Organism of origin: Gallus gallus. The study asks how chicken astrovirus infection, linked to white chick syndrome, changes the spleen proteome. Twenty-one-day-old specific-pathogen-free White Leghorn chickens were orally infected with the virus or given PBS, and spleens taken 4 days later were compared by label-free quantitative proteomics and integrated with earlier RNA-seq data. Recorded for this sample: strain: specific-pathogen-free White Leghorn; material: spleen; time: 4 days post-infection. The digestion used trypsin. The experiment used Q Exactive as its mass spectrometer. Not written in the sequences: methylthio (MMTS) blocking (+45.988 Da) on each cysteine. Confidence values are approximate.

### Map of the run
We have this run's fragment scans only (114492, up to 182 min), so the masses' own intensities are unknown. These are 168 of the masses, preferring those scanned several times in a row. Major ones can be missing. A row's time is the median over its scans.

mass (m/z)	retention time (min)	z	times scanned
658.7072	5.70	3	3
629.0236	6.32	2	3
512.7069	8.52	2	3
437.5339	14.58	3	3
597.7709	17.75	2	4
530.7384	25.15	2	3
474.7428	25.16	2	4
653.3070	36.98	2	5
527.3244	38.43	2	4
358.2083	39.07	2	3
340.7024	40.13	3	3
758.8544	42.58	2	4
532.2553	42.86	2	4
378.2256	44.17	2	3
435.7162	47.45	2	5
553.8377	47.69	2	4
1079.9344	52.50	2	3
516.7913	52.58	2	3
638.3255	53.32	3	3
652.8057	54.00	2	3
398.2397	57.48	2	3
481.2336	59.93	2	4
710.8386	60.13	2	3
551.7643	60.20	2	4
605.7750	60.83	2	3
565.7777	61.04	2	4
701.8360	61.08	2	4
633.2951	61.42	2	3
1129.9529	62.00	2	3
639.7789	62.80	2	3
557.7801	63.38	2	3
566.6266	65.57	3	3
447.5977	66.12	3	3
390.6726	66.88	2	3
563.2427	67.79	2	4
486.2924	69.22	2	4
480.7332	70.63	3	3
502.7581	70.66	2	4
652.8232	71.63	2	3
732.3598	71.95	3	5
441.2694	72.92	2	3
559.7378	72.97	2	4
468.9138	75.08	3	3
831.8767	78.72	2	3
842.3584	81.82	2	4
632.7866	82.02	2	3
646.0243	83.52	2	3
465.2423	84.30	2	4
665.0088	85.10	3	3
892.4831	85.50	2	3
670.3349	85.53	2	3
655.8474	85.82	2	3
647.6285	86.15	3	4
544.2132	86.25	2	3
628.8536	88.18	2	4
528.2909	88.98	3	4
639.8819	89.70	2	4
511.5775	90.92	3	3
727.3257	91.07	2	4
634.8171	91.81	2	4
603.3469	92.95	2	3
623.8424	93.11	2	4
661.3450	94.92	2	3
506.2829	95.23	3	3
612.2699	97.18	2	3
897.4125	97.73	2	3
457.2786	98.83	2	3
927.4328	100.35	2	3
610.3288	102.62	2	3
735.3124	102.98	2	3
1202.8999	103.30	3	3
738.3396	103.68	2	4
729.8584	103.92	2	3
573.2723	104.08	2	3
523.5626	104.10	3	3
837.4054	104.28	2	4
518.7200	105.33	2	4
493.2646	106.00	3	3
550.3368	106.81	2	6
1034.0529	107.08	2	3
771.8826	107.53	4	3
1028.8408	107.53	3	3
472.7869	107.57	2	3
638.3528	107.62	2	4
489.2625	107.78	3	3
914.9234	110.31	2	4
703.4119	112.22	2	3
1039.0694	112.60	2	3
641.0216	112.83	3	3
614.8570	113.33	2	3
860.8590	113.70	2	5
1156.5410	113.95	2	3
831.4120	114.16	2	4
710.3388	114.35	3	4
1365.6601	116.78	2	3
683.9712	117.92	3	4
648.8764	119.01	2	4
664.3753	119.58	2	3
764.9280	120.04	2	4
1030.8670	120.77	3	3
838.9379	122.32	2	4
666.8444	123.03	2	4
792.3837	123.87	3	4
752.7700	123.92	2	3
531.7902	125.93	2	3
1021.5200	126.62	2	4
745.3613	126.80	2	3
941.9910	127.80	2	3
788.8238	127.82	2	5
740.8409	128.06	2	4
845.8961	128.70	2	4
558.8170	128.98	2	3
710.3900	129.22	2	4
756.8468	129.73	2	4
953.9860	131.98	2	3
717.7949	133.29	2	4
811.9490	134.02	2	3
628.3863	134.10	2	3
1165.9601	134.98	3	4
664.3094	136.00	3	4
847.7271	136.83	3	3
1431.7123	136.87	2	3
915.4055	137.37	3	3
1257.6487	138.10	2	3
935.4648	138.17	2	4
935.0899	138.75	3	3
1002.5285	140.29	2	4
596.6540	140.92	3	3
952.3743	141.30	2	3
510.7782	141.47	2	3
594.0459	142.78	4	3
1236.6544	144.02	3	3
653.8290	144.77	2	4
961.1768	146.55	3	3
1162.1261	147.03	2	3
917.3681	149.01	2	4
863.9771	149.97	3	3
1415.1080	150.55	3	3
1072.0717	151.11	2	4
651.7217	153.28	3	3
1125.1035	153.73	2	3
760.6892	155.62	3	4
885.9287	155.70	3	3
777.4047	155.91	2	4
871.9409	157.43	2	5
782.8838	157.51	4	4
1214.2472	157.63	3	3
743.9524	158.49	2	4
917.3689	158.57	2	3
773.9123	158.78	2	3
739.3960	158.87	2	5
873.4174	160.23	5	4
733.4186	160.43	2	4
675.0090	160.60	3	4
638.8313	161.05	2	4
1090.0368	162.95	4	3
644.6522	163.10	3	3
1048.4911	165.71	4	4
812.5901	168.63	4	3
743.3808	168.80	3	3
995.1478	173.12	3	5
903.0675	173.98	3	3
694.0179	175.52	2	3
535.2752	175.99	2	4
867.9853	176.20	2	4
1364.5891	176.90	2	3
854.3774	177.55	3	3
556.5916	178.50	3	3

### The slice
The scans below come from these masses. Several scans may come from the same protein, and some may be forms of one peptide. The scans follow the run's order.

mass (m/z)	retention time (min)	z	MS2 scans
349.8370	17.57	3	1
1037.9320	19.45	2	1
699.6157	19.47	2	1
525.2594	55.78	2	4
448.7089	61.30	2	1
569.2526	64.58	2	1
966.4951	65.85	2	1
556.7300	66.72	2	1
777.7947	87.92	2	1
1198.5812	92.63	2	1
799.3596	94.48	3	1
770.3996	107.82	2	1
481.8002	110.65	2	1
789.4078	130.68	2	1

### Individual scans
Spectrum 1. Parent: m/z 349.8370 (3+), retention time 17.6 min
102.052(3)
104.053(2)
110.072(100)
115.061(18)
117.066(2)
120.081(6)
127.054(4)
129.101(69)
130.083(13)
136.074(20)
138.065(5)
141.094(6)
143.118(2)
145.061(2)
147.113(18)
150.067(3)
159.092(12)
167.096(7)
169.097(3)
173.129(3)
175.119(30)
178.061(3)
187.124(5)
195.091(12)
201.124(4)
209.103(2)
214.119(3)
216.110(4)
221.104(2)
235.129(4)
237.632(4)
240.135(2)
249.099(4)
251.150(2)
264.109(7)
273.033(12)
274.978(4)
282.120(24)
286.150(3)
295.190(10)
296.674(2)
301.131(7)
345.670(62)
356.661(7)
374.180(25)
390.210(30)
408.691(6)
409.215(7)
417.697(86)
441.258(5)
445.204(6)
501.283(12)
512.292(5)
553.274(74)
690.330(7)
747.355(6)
Match: GGVSGHYSQR, probability 0.99
Protein: Integrin subunit alpha D (ITGAD, A0A8V0Z1H2)
Assigned peaks: imm(H) at 110.072, y(7)^2 at 417.697, y(4) at 553.274, y(5)^2 at 345.670, y(1) at 175.119, y(3) at 390.210, y(6)^2 at 374.180, internal SGH at 282.120, imm(Y) at 136.074, internal SGH-H2O at 264.109, y(5) at 690.330, internal HY at 301.131, y(6) at 747.355, y(7)-H2O^2 at 408.691, y(2)-NH3 at 286.150, b(3) at 214.119, internal SG-CO at 117.066, internal SG at 145.061

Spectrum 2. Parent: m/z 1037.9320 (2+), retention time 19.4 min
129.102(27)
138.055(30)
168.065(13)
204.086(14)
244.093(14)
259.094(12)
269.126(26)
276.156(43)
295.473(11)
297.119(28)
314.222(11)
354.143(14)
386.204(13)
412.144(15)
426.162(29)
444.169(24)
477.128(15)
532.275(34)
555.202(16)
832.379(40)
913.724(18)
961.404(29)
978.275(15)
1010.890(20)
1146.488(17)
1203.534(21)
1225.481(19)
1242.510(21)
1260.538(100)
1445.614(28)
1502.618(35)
Match: EGGAEEGGGAGGGGAEGGGEGAQKE, probability 0.90
Protein: Integrin subunit alpha D (ITGAD, A0A8V0Z1H2)
Assigned peaks: y(15) at 1260.538, y(2) at 276.156, y(9) at 832.379, y(19) at 1502.618, y(5) at 532.275, b(5)-H2O at 426.162, y(10) at 961.404, y(18) at 1445.614, b(4)-H2O at 297.119, b(5) at 444.169, y(15)-H2O at 1242.510, y(14) at 1203.534, b(16)-H2O at 1225.481, y(13) at 1146.488, b(6)-H2O at 555.202, b(3) at 244.093, y(3)-H2O at 386.204, internal EE at 259.094

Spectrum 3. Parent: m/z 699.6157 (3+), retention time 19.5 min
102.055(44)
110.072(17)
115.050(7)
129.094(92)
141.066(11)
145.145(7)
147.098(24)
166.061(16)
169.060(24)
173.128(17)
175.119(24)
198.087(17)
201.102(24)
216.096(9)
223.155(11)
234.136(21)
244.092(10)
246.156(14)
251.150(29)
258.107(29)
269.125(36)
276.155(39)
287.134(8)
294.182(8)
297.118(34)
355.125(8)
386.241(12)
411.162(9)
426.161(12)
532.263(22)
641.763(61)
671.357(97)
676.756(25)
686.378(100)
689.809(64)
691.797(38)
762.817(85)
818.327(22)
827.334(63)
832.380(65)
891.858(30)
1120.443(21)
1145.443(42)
Match: EGGAEEGGGAGGGGAEGGGEGAQKE with a sodium ion in place of a proton (+21.982 Da) (unlocalised), probability 0.40
Protein: Integrin subunit alpha D (ITGAD, A0A8V0Z1H2), if the peptide is right
Assigned peaks: y(19)^2 at 762.817, y(9) at 832.380, y(20)^2 at 827.334, y(15)^2 at 641.763, a(1) at 102.055, y(2) at 276.155, b(4)-H2O at 297.118, y(21)^2 at 891.858, internal GAE at 258.107, b(2)-H2O at 169.060, y(5) at 532.263, y(20)-H2O^2 at 818.327, b(5)-H2O at 426.161, b(3) at 244.092, a(3) at 216.096

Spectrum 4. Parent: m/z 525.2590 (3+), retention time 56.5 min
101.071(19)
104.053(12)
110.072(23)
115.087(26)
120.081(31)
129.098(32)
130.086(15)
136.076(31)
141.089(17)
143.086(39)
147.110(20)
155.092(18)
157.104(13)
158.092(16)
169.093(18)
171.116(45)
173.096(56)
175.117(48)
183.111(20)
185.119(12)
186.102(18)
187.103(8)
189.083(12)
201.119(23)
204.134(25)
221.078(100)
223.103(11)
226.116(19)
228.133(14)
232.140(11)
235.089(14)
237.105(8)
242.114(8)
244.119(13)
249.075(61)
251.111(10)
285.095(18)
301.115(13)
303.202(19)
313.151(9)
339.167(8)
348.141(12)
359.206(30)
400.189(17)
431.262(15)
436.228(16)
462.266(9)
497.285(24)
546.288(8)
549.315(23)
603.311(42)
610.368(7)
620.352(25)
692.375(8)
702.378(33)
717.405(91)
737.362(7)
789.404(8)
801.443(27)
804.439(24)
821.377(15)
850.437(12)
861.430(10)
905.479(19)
Match: no peptide assigned
Some peaks fit a peptide that may have been co-isolated: CVVVGDGAVGK, 2+, precursor 525.26. Ions: y(2) at 204.134, y(3) at 303.202, b(3) at 348.141, y(5) at 431.262, y(6) at 546.288, y(7) at 603.311, y(8) at 702.378, y(9) at 801.443

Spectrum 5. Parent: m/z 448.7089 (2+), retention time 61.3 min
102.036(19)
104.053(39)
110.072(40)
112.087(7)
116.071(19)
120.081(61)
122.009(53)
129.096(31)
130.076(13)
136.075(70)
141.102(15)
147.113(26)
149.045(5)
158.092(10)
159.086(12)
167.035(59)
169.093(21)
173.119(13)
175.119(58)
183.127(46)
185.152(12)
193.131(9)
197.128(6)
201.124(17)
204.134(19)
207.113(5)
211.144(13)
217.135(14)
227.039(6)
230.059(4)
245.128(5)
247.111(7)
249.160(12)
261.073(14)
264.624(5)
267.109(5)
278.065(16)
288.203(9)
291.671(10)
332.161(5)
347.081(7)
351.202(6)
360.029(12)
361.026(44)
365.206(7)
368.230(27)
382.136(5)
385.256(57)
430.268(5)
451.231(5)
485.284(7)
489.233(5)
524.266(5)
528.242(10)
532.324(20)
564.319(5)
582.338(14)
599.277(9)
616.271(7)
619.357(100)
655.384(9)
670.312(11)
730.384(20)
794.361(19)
Match: CQSFPIR, probability 0.99
Protein: Integrin subunit alpha D (ITGAD, A0A8V0Z1H2)
Assigned peaks: y(5) at 619.357, imm(F) at 120.081, y(1) at 175.119, y(3) at 385.256, a(1) at 122.009, y(3)-NH3 at 368.230, y(6)-NH3 at 730.384, y(4) at 532.324, b(2) at 278.065, y(1)-NH3 at 158.092, y(2) at 288.203, imm(R-NH3) at 112.087, y(6)-H2O^2 at 365.206, b(3)-H2O at 347.081, internal SFP at 332.161

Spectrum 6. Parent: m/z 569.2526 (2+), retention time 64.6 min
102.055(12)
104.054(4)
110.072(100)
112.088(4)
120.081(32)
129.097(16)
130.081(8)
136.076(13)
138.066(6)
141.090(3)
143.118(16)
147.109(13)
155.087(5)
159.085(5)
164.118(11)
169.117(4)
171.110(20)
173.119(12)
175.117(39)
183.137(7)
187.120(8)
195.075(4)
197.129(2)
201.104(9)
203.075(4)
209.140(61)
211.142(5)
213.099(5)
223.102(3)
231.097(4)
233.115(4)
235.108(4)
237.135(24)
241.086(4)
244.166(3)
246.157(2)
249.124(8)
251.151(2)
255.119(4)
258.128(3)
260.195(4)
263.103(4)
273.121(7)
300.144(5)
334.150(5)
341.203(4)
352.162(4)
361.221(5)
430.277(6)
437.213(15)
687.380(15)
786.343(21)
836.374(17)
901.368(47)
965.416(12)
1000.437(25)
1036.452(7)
Match: HVDFSDFDR, probability 0.99
Protein: Integrin subunit alpha D (ITGAD, A0A8V0Z1H2)
Assigned peaks: imm(H) at 110.072, a(2) at 209.140, y(7) at 901.368, y(1) at 175.117, imm(F) at 120.081, y(8) at 1000.437, b(2) at 237.135, y(6) at 786.343, y(3) at 437.213, y(2)-NH3 at 273.121, b(3)-H2O at 334.150, internal DF at 263.103, b(3) at 352.162, internal FS at 235.108, imm(R-NH3) at 112.088

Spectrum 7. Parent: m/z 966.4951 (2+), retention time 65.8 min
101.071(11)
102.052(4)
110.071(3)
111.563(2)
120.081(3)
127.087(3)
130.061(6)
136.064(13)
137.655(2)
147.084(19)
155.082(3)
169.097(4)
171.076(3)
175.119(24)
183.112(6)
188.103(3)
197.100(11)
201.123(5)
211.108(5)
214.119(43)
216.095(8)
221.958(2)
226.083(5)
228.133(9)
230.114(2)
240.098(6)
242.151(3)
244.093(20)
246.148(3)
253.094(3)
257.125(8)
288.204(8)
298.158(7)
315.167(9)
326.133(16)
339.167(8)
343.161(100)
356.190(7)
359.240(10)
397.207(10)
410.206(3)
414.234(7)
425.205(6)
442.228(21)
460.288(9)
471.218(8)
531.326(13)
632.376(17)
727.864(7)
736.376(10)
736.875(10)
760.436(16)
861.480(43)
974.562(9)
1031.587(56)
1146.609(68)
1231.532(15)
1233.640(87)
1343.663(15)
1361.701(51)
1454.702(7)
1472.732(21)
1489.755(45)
Match: VNEVQQSN[Deamidated]GITQTATAIR picked at isotope +1, probability 0.90
Protein: Integrin subunit alpha D (ITGAD, A0A8V0Z1H2)
Assigned peaks: b(3) at 343.161, y(12) at 1233.640, y(11) at 1146.609, y(10) at 1031.587, y(13) at 1361.701, y(14) at 1489.755, b(2) at 214.119, y(8) at 861.480, y(1) at 175.119, y(14)-NH3 at 1472.732, b(4) at 442.228, internal NE at 244.093, y(6) at 632.376, b(3)-NH3 at 326.133, y(7) at 760.436, y(5) at 531.326, imm(Q) at 101.071, y(14)-NH3^2 at 736.875, y(14)-H2O^2 at 736.376, y(3) at 359.240, y(9) at 974.562, y(4) at 460.288, internal VQ at 228.133, a(3) at 315.167, internal NEVQ at 471.218, y(2) at 288.204, internal QQ at 257.125, a(4) at 414.234, b(4)-NH3 at 425.205, internal NE-H2O at 226.083, internal TQ at 230.114

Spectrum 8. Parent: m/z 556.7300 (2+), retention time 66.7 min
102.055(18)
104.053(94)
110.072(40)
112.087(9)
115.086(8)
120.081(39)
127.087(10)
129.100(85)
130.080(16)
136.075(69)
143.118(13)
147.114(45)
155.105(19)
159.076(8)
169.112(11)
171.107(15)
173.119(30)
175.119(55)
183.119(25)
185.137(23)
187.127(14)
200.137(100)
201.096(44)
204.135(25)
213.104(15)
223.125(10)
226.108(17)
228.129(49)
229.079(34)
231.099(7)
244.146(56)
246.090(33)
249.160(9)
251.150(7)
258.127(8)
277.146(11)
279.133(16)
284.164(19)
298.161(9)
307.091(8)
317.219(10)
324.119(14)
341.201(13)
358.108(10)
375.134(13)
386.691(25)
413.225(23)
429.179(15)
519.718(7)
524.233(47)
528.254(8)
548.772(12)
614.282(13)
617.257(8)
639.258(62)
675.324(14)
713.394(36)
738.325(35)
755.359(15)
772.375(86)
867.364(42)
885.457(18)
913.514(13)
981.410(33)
Match: MNEVDTVCR, probability 0.99
Protein: MHC class II beta chain 2 (BLB2, B5BSF6)
Assigned peaks: imm(M) at 104.053, y(5) at 639.258, y(1) at 175.119, y(4) at 524.233, y(7) at 867.364, y(6) at 738.325, y(8) at 981.410, b(2) at 246.090, imm(E) at 102.055, y(2) at 324.119, b(3) at 375.134, b(3)-NH3 at 358.108, imm(R-NH3) at 112.087, y(2)-NH3 at 307.091

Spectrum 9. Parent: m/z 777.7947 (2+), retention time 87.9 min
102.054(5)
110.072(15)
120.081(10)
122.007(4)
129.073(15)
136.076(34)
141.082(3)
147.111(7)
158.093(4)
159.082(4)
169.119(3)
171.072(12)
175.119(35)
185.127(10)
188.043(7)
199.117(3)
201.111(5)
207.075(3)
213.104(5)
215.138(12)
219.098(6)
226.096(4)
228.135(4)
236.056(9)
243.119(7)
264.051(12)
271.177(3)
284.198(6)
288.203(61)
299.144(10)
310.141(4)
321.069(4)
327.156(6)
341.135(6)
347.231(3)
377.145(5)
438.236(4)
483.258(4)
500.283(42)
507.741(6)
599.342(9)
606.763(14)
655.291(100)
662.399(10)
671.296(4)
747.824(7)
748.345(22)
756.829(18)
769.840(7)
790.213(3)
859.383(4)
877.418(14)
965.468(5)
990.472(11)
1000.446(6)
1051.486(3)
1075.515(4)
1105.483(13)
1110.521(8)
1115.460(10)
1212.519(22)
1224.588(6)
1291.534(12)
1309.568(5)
Match: NCGEDNQCVPDLR, probability 0.99
Protein: Integrin subunit alpha D (ITGAD, A0A8V0Z1H2)
Assigned peaks: y(2) at 288.203, y(4) at 500.283, y(1) at 175.119, y(6) at 748.345, y(9) at 1105.483, b(2) at 264.051, y(11) at 1291.534, y(5) at 599.342, a(2) at 236.056, imm(E) at 102.054, y(4)-NH3 at 483.258, y(7)-NH3 at 859.383, y(1)-NH3 at 158.093, b(3) at 321.069, b(7)-NH3 at 790.213, y(2)-NH3 at 271.177

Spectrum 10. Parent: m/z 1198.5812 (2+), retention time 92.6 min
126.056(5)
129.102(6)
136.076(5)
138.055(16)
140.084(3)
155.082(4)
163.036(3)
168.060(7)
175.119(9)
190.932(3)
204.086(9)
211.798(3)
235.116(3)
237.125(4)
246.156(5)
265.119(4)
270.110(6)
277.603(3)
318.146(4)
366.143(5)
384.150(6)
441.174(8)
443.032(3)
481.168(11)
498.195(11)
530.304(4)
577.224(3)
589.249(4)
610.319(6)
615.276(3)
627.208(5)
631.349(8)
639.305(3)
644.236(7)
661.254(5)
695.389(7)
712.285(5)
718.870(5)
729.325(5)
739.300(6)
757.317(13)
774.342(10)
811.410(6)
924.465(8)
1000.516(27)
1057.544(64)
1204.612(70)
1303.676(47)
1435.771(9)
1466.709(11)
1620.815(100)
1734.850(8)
Match: unknown
Some peaks fit a peptide that may have been co-isolated: IYGPDNNPGYVFGPSANTGQVAR, 2+, precursor 1197.58. Ions: y(1) at 175.119, y(2) at 246.156, y(5) at 530.304, y(6) at 631.349, b(7) at 774.342, y(10) at 1000.516, y(11) at 1057.544, y(12) at 1204.612, y(13) at 1303.676, y(16) at 1620.815, y(17) at 1734.850

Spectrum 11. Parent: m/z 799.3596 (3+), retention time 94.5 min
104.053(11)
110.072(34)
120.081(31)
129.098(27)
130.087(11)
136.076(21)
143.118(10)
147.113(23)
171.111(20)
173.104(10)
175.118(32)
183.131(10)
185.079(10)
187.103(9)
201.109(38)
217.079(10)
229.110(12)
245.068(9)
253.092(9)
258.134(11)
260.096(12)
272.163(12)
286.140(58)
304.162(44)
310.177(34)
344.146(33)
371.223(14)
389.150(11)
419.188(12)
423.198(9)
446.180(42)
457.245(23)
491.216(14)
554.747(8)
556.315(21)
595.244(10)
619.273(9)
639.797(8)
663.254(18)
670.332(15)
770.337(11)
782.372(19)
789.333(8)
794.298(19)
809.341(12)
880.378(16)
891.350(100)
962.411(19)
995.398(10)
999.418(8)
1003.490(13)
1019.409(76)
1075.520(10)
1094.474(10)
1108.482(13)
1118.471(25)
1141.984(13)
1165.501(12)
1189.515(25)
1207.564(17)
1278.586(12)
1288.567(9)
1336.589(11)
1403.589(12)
Match: LGDIDGDGLHDVAVGAPMEDDER, probability 0.98
Protein: Integrin subunit alpha D (ITGAD, A0A8V0Z1H2)
Assigned peaks: y(7) at 891.350, y(9) at 1019.409, b(3) at 286.140, y(2) at 304.162, y(7)^2 at 446.180, imm(H) at 110.072, internal DID at 344.146, y(1) at 175.118, y(11) at 1189.515, y(10) at 1118.471, b(2) at 171.111, y(6) at 794.298, y(5) at 663.254, b(12) at 1207.564, b(11) at 1108.482, y(22)^2 at 1141.984, y(3) at 419.188, b(13) at 1278.586, y(13) at 1403.589, imm(M) at 104.053, a(2) at 143.118, internal HD at 253.092, internal DGLH at 423.198, y(12) at 1288.567, y(19)^2 at 999.418, b(13)^2 at 639.797, b(11)^2 at 554.747

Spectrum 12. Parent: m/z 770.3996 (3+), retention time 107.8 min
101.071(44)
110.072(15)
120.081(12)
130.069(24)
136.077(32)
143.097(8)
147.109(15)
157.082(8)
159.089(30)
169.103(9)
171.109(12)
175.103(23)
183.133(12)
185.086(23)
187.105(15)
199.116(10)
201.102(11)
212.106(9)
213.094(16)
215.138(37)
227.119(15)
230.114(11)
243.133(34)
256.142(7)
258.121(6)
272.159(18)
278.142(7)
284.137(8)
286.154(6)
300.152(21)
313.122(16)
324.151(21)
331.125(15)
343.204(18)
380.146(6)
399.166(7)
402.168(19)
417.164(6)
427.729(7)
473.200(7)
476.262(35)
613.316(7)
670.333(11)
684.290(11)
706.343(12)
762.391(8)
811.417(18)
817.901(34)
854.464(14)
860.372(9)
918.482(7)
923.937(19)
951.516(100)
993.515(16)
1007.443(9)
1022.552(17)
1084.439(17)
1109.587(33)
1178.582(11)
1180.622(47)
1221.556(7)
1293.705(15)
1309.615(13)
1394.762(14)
Match: DSQAAAELQTIASAPPQAHVFR picked at isotope +1, probability 0.90
Protein: Integrin subunit alpha D (ITGAD, A0A8V0Z1H2)
Assigned peaks: y(8) at 951.516, y(11) at 1180.622, imm(Q) at 101.071, y(8)^2 at 476.262, y(10) at 1109.587, internal IAS at 272.159, y(9) at 1022.552, b(3) at 331.125, y(12) at 1293.705, imm(H) at 110.072, y(7) at 854.464, y(13) at 1394.762, imm(F) at 120.081, internal ASA at 230.114, b(5) at 473.200

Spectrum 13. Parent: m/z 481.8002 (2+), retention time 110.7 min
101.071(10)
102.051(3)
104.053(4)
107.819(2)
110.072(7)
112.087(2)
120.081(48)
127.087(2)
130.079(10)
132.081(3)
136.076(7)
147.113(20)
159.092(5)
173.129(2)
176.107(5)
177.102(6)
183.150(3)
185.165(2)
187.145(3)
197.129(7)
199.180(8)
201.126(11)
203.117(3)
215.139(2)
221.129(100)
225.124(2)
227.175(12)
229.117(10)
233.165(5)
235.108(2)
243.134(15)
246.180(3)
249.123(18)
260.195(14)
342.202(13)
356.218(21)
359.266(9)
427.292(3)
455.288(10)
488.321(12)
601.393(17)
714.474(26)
Match: TFIIEVIK, probability 0.98
Protein: Integrin subunit alpha D (ITGAD, A0A8V0Z1H2)
Assigned peaks: a(2) at 221.129, imm(F) at 120.081, y(6) at 714.474, internal IIE at 356.218, y(1) at 147.113, b(2) at 249.123, y(5) at 601.393, internal IE at 243.134, y(2) at 260.195, internal IEV at 342.202, internal II at 227.175, internal EV at 229.117, internal IIEV at 455.288, y(3) at 359.266, internal II-CO at 199.180, internal IE-CO at 215.139, internal IE-H2O at 225.124

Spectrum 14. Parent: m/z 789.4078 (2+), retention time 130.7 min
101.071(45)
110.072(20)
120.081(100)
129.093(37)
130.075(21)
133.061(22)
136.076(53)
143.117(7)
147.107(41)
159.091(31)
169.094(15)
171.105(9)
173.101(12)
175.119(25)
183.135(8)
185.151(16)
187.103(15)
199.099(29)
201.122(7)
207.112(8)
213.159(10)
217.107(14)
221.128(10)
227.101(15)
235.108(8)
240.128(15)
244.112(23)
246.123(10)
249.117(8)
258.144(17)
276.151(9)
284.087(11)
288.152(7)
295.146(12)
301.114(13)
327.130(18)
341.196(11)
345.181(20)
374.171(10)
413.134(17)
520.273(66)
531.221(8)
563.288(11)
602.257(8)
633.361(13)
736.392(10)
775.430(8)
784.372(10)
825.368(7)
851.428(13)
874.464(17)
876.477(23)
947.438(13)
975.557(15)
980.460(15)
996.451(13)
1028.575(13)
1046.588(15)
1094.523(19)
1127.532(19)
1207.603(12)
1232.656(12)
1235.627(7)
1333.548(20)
Match: DTQWAVTAALPFEK picked at isotope +1, probability 0.99
Protein: Integrin subunit alpha D (ITGAD, A0A8V0Z1H2)
Assigned peaks: imm(F) at 120.081, y(4) at 520.273, imm(Q) at 101.071, imm(W) at 159.091, y(8) at 876.477, b(3)-H2O at 327.130, y(2)-H2O at 258.144, y(10) at 1046.588, y(9) at 975.557, y(10)-H2O at 1028.575, y(5) at 633.361, y(11) at 1232.656, internal PFE at 374.171, b(7)-H2O at 784.372, y(2) at 276.151, b(4) at 531.221, b(5) at 602.257, y(7) at 775.430

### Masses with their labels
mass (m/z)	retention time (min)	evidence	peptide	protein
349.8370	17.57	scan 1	GGVSGHYSQR	ITGAD
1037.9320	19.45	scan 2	EGGAEEGGGAGGGGAEGGGEGAQKE	ITGAD
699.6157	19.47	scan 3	EGGAEEGGGAGGGGAEGGGEGAQKE + a sodium ion in place of a proton (+21.982 Da) (site open) (only a guess)	ITGAD, if the peptide is right
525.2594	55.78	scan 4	unknown	-
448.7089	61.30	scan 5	CQSFPIR	ITGAD
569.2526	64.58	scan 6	HVDFSDFDR	ITGAD
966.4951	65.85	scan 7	VNEVQQSN[Deamidated]GITQTATAIR picked at isotope +1	ITGAD
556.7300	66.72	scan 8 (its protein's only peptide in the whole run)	MNEVDTVCR	BLB2 (rests on one peptide)
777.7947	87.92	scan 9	NCGEDNQCVPDLR	ITGAD
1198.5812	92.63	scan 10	unknown	-
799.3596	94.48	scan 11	LGDIDGDGLHDVAVGAPMEDDER	ITGAD
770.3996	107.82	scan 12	DSQAAAELQTIASAPPQAHVFR picked at isotope +1	ITGAD
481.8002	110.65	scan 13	TFIIEVIK	ITGAD
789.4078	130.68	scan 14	DTQWAVTAALPFEK picked at isotope +1	ITGAD

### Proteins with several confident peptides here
- Scans 1, 2, 5, 6, 7, 9, 11, 12, 13 and 14: 10 peptides of Integrin subunit alpha D (ITGAD, A0A8V0Z1H2). These scans cover residues 322-329, 350-358, 368-385, 443-464, 676-698, 709-718, 860-866, 904-930 and 1269-1293 of its 1293 residues. Scan 3 may belong here too.